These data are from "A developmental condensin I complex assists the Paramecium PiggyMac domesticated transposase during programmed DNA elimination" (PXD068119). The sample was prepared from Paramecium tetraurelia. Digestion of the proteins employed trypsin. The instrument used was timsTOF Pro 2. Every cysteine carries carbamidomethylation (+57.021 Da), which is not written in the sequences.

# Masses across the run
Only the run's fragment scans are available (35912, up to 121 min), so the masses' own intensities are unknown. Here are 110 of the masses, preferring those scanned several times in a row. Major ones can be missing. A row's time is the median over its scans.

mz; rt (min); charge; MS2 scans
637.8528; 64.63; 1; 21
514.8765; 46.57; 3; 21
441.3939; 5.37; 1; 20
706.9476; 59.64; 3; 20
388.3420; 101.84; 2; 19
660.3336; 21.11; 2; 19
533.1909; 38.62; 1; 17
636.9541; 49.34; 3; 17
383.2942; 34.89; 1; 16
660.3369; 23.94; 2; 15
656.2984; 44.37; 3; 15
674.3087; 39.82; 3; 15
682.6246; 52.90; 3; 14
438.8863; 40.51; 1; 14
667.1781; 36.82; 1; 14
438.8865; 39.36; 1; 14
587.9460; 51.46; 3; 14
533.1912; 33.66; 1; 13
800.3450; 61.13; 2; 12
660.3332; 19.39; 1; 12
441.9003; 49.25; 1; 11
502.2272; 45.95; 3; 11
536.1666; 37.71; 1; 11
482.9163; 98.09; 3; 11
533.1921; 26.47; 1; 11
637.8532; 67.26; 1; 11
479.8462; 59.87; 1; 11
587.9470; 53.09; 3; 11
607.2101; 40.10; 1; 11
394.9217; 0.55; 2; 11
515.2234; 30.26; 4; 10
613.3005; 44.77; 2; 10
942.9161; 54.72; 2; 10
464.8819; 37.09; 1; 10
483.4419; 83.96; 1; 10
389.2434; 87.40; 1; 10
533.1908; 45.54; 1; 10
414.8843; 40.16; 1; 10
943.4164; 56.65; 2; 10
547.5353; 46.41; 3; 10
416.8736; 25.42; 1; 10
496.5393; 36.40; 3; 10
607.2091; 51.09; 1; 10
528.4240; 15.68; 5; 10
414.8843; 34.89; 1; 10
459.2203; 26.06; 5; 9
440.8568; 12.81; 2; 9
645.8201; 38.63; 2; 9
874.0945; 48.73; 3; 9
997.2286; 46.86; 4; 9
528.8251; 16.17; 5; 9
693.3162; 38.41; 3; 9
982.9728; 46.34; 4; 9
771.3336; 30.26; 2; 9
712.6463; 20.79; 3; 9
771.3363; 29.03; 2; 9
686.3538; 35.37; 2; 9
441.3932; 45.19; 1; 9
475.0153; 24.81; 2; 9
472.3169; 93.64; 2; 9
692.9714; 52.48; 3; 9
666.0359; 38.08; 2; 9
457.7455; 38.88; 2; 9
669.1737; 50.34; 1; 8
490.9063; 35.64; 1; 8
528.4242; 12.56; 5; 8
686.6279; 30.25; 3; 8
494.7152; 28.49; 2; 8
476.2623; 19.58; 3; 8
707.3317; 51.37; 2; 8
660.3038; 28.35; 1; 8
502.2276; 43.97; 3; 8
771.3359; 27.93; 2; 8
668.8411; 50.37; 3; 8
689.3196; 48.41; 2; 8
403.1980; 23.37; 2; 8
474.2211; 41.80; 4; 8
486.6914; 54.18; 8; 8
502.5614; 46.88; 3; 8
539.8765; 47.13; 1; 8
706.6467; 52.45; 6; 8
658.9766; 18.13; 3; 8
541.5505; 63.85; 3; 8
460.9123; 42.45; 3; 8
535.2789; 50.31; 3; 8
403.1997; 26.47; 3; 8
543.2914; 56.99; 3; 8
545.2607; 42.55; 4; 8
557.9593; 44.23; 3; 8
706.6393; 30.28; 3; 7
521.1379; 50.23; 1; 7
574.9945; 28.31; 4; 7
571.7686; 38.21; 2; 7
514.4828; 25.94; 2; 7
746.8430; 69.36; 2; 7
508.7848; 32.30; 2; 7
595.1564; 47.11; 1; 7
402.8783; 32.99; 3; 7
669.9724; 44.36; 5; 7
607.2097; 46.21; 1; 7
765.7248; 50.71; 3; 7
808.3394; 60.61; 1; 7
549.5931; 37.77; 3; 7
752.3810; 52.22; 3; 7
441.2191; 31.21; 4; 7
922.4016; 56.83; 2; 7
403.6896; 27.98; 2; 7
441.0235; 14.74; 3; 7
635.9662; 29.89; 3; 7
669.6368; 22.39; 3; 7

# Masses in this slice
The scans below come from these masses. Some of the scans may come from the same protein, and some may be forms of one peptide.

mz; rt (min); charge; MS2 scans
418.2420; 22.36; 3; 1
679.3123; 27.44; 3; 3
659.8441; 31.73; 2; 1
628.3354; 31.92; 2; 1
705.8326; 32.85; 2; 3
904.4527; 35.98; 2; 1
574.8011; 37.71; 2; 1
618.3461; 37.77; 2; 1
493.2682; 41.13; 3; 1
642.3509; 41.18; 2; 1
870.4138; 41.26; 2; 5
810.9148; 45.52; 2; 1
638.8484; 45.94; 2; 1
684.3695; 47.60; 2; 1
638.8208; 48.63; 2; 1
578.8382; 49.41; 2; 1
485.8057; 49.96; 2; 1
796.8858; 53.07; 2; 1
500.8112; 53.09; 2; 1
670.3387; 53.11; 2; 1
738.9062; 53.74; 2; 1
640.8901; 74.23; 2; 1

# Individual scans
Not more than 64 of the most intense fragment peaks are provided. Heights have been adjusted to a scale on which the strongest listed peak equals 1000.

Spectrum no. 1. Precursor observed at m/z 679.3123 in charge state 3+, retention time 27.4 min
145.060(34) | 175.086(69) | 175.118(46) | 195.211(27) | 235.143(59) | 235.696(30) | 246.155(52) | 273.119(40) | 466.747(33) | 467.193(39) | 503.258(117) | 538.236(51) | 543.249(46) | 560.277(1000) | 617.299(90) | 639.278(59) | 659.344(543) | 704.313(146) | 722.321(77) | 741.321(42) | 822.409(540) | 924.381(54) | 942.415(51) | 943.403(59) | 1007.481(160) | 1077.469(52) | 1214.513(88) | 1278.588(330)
Best hit: not identified

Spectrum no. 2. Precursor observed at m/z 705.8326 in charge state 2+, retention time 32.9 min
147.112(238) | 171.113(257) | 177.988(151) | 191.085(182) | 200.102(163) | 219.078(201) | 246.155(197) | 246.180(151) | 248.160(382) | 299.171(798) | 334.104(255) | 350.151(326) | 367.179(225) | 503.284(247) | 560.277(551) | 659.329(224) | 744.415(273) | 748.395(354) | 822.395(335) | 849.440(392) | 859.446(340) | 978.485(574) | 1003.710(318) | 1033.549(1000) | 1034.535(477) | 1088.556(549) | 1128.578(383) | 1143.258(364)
Best hit: M(ox)ADVETGAVM(ox)NLK
Probability: 0.99
Protein: Transmembrane protein (GSPATT00016990001, A0DHT6)
Annotated peaks:
| m/z | ion |
|---|---|
| 147.112 | y1 |
| 191.085 | a2 |
| 219.078 | b2 |
| 334.104 | b3 |
| 748.395 | y7 |
| 849.440 | y8 |
| 978.485 | y9 |
| 1128.578 | y11-CH4SO |

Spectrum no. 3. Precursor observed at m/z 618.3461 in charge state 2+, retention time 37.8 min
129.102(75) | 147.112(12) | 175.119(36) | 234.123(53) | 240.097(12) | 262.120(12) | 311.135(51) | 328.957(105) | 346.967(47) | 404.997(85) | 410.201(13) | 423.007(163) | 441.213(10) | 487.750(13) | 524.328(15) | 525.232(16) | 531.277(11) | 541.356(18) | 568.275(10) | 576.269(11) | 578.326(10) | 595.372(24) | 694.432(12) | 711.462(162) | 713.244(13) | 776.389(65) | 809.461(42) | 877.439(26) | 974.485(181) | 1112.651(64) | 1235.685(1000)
Best hit: (pyro)-QQAVDVAPIRR
Probability: 0.99
Protein: Chromosome undetermined scaffold_171, whole genome shotgun sequence (GSPATT00019317001, A0CEI7)
Annotated peaks:
| m/z | ion |
|---|---|
| 175.119 | y1 |
| 240.097 | b2 |
| 311.135 | b3 |
| 410.201 | b4 |
| 524.328 | y4-NH3 |
| 525.232 | b5 |
| 541.356 | y4 |
| 595.372 | y5-NH3 |
| 694.432 | y6-NH3 |
| 711.462 | y6 |
| 809.461 | y7-NH3 |
| 1235.685 | p |

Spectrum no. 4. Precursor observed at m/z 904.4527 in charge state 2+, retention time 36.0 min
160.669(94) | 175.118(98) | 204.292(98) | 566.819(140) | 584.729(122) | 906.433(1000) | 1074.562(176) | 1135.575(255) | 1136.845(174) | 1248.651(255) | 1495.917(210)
Best hit: ASQCIITKPYLNEDR
Probability: 0.90
Protein: KOW domain-containing protein (GSPATT00024549001, A0E951)
Annotated peaks:
| m/z | ion |
|---|---|
| 175.118 | y1 |
| 906.433 | y7 |
| 1135.575 | y9 |
| 1248.651 | y10 |

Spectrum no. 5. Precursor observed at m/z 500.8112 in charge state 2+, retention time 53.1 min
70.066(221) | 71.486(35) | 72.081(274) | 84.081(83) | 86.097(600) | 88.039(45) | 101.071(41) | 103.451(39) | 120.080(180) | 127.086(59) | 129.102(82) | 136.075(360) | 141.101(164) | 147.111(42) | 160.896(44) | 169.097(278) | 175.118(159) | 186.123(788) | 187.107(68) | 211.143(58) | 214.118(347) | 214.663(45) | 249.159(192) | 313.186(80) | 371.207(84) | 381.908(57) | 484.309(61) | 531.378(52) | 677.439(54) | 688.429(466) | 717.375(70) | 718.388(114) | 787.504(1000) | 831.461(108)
Best hit: NVVSSIILR
Probability: 0.80
Could also be: other 0.20
Protein: VWFA domain-containing protein (GSPATT00036494001, A0CA97), if the peptide is right
Annotated peaks:
| m/z | ion |
|---|---|
| 72.081 | imm. V |
| 86.097 | imm. L/I |
| 169.097 | int. VS-H2O |
| 175.118 | y1 |
| 186.123 | a2 |
| 187.107 | int. VS |
| 214.118 | b2 |
| 313.186 | b3 |
| 688.429 | y6 |
| 787.504 | y7 |

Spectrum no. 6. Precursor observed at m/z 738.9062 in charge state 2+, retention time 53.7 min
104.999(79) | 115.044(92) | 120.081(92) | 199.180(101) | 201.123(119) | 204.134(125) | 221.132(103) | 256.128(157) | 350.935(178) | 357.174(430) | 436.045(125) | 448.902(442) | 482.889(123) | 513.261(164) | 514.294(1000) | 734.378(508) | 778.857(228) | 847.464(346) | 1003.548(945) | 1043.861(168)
Best hit: SSVTVGVIGYPNVGK
Probability: 0.90
Protein: CP-type G domain-containing protein (GSPATT00033123001, A0BXK3)
Annotated peaks:
| m/z | ion |
|---|---|
| 201.123 | int. VT |
| 204.134 | y2 |
| 256.128 | b3-H2O |
| 357.174 | b4-H2O |
| 513.261 | b6-H2O |
| 514.294 | y5 |
| 734.378 | y7 |
| 847.464 | y8 |
| 1003.548 | y10 |

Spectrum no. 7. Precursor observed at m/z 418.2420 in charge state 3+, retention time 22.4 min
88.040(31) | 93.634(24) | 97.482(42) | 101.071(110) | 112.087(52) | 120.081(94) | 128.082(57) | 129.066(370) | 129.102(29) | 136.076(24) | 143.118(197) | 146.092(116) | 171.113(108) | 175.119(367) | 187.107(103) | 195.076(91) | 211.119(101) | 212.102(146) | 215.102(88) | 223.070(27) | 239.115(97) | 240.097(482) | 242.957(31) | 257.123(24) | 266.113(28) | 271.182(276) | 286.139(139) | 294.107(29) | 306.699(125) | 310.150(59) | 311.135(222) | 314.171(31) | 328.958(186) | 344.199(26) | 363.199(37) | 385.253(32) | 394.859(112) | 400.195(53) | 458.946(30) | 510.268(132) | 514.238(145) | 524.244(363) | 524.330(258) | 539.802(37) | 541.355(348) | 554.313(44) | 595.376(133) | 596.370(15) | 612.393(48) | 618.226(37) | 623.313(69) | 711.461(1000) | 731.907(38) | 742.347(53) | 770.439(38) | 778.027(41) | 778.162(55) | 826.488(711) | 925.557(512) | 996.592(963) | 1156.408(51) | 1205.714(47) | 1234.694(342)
Compared with scan 3, this peptide measures about 17.03 Da heavier. The peaks in common include scan 3's y1, y4 and y6. Shifted by that mass: scan 3's b2 to 257.123.
Best hit: QQAVDVAPIRR
Probability: 0.99
Protein: Chromosome undetermined scaffold_171, whole genome shotgun sequence (GSPATT00019317001, A0CEI7)
Annotated peaks:
| m/z | ion |
|---|---|
| 88.040 | imm. D |
| 101.071 | a1 |
| 112.087 | imm. R-NH3 |
| 143.118 | int. AV-CO |
| 171.113 | int. AV |
| 175.119 | y1 |
| 187.107 | int. VD-CO |
| 215.102 | int. VD |
| 239.115 | b2-H2O |
| 240.097 | b2-NH3 |
| 257.123 | b2 |
| 271.182 | y4++ |
| 286.139 | int. AVD |
| 306.699 | y5++ |
| 310.150 | b3-H2O |
| 311.135 | b3-NH3 |
| 314.171 | int. VDV |
| 524.244 | b5-H2O |
| 524.330 | y4-NH3 |
| 539.802 | b10++ |
| 541.355 | y4 |
| 554.313 | y10-NH3++ |
| 612.393 | y5 |
| 623.313 | b6-H2O |
| 711.461 | y6 |
| 826.488 | y7 |
| 925.557 | y8 |
| 996.592 | y9 |

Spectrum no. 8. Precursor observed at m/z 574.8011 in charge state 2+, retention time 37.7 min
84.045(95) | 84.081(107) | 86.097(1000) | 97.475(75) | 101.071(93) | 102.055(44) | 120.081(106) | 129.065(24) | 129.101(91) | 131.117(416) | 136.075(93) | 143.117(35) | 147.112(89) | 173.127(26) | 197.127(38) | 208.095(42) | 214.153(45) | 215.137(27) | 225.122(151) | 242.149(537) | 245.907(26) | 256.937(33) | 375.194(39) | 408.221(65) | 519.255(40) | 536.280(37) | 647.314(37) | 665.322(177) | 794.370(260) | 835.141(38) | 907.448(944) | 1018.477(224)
Best hit: LQLEEQNFK
Probability: 0.99
Protein: Altered inheritance of mitochondria protein 24, mitochondrial (GSPATT00029329001, A0BJI4)
Annotated peaks:
| m/z | ion |
|---|---|
| 84.045 | imm. E-H2O |
| 84.081 | imm. K-NH3 |
| 86.097 | imm. L/I |
| 101.071 | imm. Q |
| 102.055 | imm. E |
| 120.081 | imm. F |
| 129.101 | y1-H2O |
| 147.112 | y1 |
| 214.153 | a2 |
| 225.122 | b2-NH3 |
| 242.149 | b2 |
| 408.221 | y3 |
| 519.255 | y4-NH3 |
| 536.280 | y4 |
| 647.314 | y5-H2O |
| 665.322 | y5 |
| 794.370 | y6 |
| 907.448 | y7 |
| 1018.477 | y8-NH3 |

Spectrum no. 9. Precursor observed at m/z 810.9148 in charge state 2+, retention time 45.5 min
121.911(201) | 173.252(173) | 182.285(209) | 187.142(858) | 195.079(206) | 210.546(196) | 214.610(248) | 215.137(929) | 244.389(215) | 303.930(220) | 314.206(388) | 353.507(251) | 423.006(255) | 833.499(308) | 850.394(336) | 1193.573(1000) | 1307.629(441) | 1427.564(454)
Best hit: TLVNPETNAYNLSGK
Probability: 0.60
Could also be: other 0.40
Protein: DNA/RNA-binding protein Alba-like domain-containing protein (GSPATT00033732001, A0BZB2), if the peptide is right
Annotated peaks:
| m/z | ion |
|---|---|
| 187.142 | a2 |
| 215.137 | b2 |
| 314.206 | b3 |
| 1193.573 | y11 |
| 1307.629 | y12 |

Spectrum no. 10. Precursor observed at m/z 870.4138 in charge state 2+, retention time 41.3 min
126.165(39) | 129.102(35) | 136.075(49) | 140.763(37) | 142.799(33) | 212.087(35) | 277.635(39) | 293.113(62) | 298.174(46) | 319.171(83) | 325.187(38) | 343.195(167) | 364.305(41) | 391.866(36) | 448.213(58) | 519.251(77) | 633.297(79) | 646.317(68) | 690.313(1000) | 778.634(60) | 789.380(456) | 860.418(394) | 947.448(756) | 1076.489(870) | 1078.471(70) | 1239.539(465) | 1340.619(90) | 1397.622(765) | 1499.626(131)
Best hit: unassigned

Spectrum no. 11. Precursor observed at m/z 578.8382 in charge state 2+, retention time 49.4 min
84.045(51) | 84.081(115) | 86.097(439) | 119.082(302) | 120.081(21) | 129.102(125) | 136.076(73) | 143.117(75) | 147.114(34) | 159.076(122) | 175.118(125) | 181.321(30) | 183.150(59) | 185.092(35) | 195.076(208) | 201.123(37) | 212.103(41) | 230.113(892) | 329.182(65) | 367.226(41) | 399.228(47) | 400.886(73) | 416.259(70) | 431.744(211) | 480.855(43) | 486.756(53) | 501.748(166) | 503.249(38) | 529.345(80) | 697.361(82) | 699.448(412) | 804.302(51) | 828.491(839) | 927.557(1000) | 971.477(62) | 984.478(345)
Best hit: TQVEGLLLQR
Probability: 0.99
Protein: Uncharacterized protein (GSPATT00034967001, A0C3X1)
Annotated peaks:
| m/z | ion |
|---|---|
| 84.045 | imm. E-H2O |
| 86.097 | imm. L/I |
| 175.118 | y1 |
| 212.103 | b2-H2O |
| 230.113 | b2 |
| 329.182 | b3 |
| 399.228 | y3-NH3 |
| 416.259 | y3 |
| 529.345 | y4 |
| 699.448 | y6 |
| 828.491 | y7 |
| 927.557 | y8 |

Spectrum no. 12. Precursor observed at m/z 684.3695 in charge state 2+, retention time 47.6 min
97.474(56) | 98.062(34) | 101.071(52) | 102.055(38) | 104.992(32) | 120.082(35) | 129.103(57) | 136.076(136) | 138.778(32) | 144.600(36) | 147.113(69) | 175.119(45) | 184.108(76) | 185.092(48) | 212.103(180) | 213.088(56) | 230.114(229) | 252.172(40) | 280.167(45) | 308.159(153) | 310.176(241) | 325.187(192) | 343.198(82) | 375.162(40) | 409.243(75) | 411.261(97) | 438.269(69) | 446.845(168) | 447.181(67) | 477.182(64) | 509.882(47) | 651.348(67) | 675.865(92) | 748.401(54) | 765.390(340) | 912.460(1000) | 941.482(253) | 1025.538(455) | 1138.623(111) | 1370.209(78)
Best hit: QTIIFNNGAVYK
Probability: 0.99
Protein: Altered inheritance of mitochondria protein 24, mitochondrial (GSPATT00029329001, A0BJI4)
Annotated peaks:
| m/z | ion |
|---|---|
| 101.071 | a1 |
| 120.082 | imm. F |
| 129.103 | y1-H2O |
| 136.076 | imm. Y |
| 147.113 | y1 |
| 212.103 | b2-H2O |
| 213.088 | b2-NH3 |
| 230.114 | b2 |
| 310.176 | y2 |
| 325.187 | b3-H2O |
| 343.198 | b3 |
| 409.243 | y3 |
| 438.269 | b4-H2O |
| 651.348 | y6 |
| 675.865 | p-NH3++ |
| 765.390 | y7 |
| 912.460 | y8 |
| 941.482 | b9-H2O |
| 1025.538 | y9 |
| 1138.623 | y10 |

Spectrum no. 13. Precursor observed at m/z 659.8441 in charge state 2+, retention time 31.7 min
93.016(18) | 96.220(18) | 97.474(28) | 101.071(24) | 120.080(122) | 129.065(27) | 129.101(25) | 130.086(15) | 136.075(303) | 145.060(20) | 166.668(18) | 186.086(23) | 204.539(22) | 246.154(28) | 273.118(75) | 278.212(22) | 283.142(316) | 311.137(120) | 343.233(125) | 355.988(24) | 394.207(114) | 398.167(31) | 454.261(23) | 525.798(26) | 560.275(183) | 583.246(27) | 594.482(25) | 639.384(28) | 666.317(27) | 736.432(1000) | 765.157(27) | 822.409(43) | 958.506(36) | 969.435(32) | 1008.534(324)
Best hit: YFSGQPPAQPVK
Probability: 0.90
Protein: EF-hand domain-containing protein (GSPATT00010077001, A0CSN8)
Annotated peaks:
| m/z | ion |
|---|---|
| 101.071 | imm. Q |
| 120.080 | imm. F |
| 129.101 | y1-H2O |
| 130.086 | y1-NH3 |
| 136.075 | imm. Y |
| 145.060 | int. SG |
| 186.086 | int. GQ |
| 273.118 | int. SGQ |
| 283.142 | a2 |
| 311.137 | b2 |
| 343.233 | y3 |
| 394.207 | int. QPPA |
| 398.167 | b3 |
| 454.261 | y4-NH3 |
| 583.246 | b5 |
| 639.384 | y6 |
| 736.432 | y7 |
| 1008.534 | y10 |

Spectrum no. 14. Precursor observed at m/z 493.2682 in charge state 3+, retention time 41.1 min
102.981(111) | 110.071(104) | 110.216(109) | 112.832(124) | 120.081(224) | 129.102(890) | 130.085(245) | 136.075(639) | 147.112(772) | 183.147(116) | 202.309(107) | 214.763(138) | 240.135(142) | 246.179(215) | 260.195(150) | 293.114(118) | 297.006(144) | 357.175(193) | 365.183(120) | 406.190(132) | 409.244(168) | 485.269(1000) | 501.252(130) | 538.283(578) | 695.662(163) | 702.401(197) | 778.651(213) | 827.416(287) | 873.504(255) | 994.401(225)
Best hit: KQEVLDNLEYVK
Probability: 0.99
Protein: Uncharacterized protein (GSPATT00034967001, A0C3X1)
Annotated peaks:
| m/z | ion |
|---|---|
| 120.081 | b2-H2O++ |
| 129.102 | y1-H2O |
| 130.085 | y1-NH3 |
| 136.075 | imm. Y |
| 147.112 | y1 |
| 240.135 | b2-NH3 |
| 246.179 | y2 |
| 357.175 | int. QEV |
| 409.244 | y3 |
| 485.269 | b4 |
| 538.283 | y4 |
| 827.416 | b7 |

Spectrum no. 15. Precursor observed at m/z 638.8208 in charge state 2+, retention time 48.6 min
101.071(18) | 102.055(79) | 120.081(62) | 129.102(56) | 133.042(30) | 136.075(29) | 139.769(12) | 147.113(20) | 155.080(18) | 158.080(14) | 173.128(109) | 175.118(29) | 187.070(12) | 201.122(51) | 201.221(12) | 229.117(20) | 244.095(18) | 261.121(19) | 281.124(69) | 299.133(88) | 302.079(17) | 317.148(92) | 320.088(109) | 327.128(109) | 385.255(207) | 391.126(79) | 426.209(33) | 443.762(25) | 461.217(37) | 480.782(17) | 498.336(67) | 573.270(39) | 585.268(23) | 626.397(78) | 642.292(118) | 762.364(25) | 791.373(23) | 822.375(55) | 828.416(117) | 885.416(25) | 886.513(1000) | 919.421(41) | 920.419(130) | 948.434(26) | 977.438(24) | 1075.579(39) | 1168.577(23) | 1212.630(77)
Best hit: AN(deam)GM(ox)PYQIPIR
Probability: 0.98
Protein: KOW domain-containing protein (GSPATT00024549001, A0E951)
Annotated peaks:
| m/z | ion |
|---|---|
| 101.071 | imm. Q |
| 136.075 | imm. Y |
| 175.118 | y1 |
| 187.070 | b2 |
| 244.095 | b3 |
| 261.121 | int. PY |
| 320.088 | int. N(deam)GM(ox) |
| 327.128 | b4-CH4SO |
| 385.255 | y3 |
| 391.126 | b4 |
| 443.762 | y7++ |
| 498.336 | y4 |
| 626.397 | y5 |
| 886.513 | y7 |

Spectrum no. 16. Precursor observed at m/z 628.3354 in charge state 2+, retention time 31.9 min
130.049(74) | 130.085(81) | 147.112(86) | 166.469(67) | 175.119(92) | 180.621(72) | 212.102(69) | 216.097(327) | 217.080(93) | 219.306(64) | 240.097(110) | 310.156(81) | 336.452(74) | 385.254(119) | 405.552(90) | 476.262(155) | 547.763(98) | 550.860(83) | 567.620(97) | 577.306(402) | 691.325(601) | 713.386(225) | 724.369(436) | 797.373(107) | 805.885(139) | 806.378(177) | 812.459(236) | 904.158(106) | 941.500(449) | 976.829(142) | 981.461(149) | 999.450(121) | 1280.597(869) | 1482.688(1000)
Best hit: TNVEVEQAPIR
Probability: 0.99
Protein: Uncharacterized protein (GSPATT00019118001, A0DPG9)
Annotated peaks:
| m/z | ion |
|---|---|
| 175.119 | y1 |
| 216.097 | b2 |
| 385.254 | y3 |
| 713.386 | y6 |
| 812.459 | y7 |
| 941.500 | y8 |

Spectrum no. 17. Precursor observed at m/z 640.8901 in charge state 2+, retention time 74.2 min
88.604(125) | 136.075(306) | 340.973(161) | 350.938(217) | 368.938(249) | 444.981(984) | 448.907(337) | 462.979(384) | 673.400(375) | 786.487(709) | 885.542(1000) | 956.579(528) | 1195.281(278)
Best hit: NPLAVLSLAVQR
Probability: 0.90
Protein: Chromosome undetermined scaffold_171, whole genome shotgun sequence (GSPATT00019317001, A0CEI7)
Annotated peaks:
| m/z | ion |
|---|---|
| 673.400 | y6 |
| 786.487 | y7 |
| 885.542 | y8 |
| 956.579 | y9 |

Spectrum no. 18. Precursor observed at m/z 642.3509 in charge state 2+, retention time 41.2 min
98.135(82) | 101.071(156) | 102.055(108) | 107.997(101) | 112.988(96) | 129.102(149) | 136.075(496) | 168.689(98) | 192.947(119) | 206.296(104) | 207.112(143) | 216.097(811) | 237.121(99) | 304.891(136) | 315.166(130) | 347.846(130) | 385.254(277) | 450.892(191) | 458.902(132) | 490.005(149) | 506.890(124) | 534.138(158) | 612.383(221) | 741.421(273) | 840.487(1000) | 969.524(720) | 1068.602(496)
Best hit: TNVEVEQVPLR
Probability: 0.99
Protein: a variant or close relative of Uncharacterized protein (GSPATT00019118001, A0DPG9)
Annotated peaks:
| m/z | ion |
|---|---|
| 101.071 | imm. Q |
| 102.055 | imm. E |
| 216.097 | b2 |
| 315.166 | b3 |
| 385.254 | y3 |
| 612.383 | y5 |
| 741.421 | y6 |
| 840.487 | y7 |
| 969.524 | y8 |
| 1068.602 | y9 |

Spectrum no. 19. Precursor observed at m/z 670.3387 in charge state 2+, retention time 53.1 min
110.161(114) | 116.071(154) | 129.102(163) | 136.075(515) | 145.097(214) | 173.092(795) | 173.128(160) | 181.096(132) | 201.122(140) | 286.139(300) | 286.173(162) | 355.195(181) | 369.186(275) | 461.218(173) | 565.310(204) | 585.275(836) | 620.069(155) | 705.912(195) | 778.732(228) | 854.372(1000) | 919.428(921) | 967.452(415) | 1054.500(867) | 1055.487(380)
Best hit: TALSICELNYR
Probability: 0.99
Protein: Uncharacterized protein (GSPATT00018085001, A0DL51)
Annotated peaks:
| m/z | ion |
|---|---|
| 136.075 | imm. Y |
| 145.097 | a2 |
| 173.092 | b2 |
| 173.128 | int. LS-CO |
| 201.122 | int. LS |
| 286.173 | b3 |
| 355.195 | b4-H2O |
| 565.310 | y4 |
| 854.372 | y6 |
| 967.452 | y7 |
| 1054.500 | y8 |

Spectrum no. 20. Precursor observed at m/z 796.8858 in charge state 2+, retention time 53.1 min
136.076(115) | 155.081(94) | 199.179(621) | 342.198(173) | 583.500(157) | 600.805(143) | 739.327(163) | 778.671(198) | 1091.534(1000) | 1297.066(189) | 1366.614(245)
Best hit: IIDCPGVVFDSENK
Probability: 0.90
Protein: CP-type G domain-containing protein (GSPATT00033123001, A0BXK3)
Annotated peaks:
| m/z | ion |
|---|---|
| 155.081 | int. PG |
| 199.179 | a2 |
| 342.198 | b3 |
| 739.327 | y6 |
| 1091.534 | y10 |
| 1366.614 | y12 |

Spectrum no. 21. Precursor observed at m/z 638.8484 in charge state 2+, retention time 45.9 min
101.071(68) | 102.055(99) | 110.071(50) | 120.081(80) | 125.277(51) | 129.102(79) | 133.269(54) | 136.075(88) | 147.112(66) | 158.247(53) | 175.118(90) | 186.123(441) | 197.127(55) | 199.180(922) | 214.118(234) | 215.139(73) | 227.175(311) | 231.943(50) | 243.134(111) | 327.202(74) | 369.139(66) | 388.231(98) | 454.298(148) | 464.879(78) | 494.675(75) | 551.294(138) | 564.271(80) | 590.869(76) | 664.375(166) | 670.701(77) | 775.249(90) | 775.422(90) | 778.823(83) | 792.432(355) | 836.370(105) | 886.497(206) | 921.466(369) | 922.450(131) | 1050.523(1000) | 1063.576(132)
Best hit: IIEEQLYNVR
Probability: 0.99
Protein: Uncharacterized protein (GSPATT00019118001, A0DPG9)
Annotated peaks:
| m/z | ion |
|---|---|
| 101.071 | imm. Q |
| 102.055 | imm. E |
| 136.075 | imm. Y |
| 175.118 | y1 |
| 186.123 | int. NV-CO |
| 199.180 | a2 |
| 214.118 | int. NV |
| 215.139 | int. IE-CO |
| 227.175 | b2 |
| 243.134 | int. IE |
| 388.231 | y3 |
| 551.294 | y4 |
| 664.375 | y5 |
| 775.422 | y6-NH3 |
| 792.432 | y6 |
| 921.466 | y7 |
| 1050.523 | y8 |

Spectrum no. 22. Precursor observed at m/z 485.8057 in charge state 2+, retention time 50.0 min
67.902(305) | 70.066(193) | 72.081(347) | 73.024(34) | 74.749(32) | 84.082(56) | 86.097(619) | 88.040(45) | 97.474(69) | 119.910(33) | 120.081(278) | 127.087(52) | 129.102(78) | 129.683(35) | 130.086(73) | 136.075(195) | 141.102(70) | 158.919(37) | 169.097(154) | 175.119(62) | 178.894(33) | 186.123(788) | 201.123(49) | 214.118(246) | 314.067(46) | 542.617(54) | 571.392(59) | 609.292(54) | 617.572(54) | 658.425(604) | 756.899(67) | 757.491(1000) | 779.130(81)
Best hit: NVVSGIILR
Probability: 0.75
Could also be: other 0.25
Protein: a variant or close relative of VWFA domain-containing protein (GSPATT00036494001, A0CA97), if the peptide is right
Annotated peaks:
| m/z | ion |
|---|---|
| 72.081 | imm. V |
| 86.097 | imm. L/I |
| 175.119 | y1 |
| 186.123 | a2 |
| 214.118 | b2 |
| 571.392 | y5 |
| 658.425 | y6 |
| 757.491 | y7 |

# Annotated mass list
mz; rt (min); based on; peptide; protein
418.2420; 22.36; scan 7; QQAVDVAPIRR; Chromosome undetermined scaffold_171, whole genome shotgun sequence (A0CEI7)
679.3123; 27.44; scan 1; unknown; -
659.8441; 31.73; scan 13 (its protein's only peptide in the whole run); YFSGQPPAQPVK; EF-hand domain-containing protein (A0CSN8) (rests on one peptide)
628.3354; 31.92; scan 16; TNVEVEQAPIR; Uncharacterized protein (A0DPG9)
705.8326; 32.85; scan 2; M(ox)ADVETGAVM(ox)NLK; Transmembrane protein (A0DHT6)
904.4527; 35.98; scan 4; ASQCIITKPYLNEDR; KOW domain-containing protein (A0E951)
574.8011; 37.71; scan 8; LQLEEQNFK; Altered inheritance of mitochondria protein 24, mitochondrial (A0BJI4)
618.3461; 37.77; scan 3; (pyro)-QQAVDVAPIRR; Chromosome undetermined scaffold_171, whole genome shotgun sequence (A0CEI7)
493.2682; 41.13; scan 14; KQEVLDNLEYVK; Uncharacterized protein (A0C3X1)
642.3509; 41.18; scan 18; TNVEVEQVPLR; a variant or close relative of Uncharacterized protein (A0DPG9)
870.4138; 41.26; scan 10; unknown; -
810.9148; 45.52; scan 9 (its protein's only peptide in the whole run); TLVNPETNAYNLSGK (uncertain); DNA/RNA-binding protein Alba-like domain-containing protein (A0BZB2), if the peptide is right (rests on one peptide)
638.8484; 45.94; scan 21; IIEEQLYNVR; Uncharacterized protein (A0DPG9)
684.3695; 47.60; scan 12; QTIIFNNGAVYK; Altered inheritance of mitochondria protein 24, mitochondrial (A0BJI4)
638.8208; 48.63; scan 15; AN(deam)GM(ox)PYQIPIR; KOW domain-containing protein (A0E951)
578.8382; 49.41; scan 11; TQVEGLLLQR; Uncharacterized protein (A0C3X1)
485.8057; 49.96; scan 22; NVVSGIILR (uncertain); a variant or close relative of VWFA domain-containing protein (A0CA97), if the peptide is right
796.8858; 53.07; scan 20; IIDCPGVVFDSENK; CP-type G domain-containing protein (A0BXK3)
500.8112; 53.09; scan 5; NVVSSIILR (uncertain); VWFA domain-containing protein (A0CA97), if the peptide is right
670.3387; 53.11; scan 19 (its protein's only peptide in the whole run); TALSICELNYR; Uncharacterized protein (A0DL51) (rests on one peptide)
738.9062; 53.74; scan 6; SSVTVGVIGYPNVGK; CP-type G domain-containing protein (A0BXK3)
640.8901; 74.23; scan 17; NPLAVLSLAVQR; Chromosome undetermined scaffold_171, whole genome shotgun sequence (A0CEI7)

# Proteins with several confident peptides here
- Scans 3, 7 and 17: 2 peptides of Chromosome undetermined scaffold_171, whole genome shotgun sequence (GSPATT00019317001, A0CEI7). These scans cover residues 107-118 and 136-146 of its 205 residues.
- Scans 4 and 15: 2 peptides of KOW domain-containing protein (GSPATT00024549001, A0E951). These scans cover residues 89-114 of its 144 residues.
- Scans 6 and 20: 2 peptides of CP-type G domain-containing protein (GSPATT00033123001, A0BXK3). These scans cover residues 257-271 and 307-320 of its 416 residues.
- Scans 8 and 12: 2 peptides of Altered inheritance of mitochondria protein 24, mitochondrial (GSPATT00029329001, A0BJI4). These scans cover residues 199-210 and 356-364 of its 373 residues.
- Scans 11 and 14: 2 peptides of Uncharacterized protein (GSPATT00034967001, A0C3X1). These scans cover residues 44-53 and 56-67 of its 193 residues.
- Scans 16, 18 and 21: 3 peptides of Uncharacterized protein (GSPATT00019118001, A0DPG9) or of its close relatives.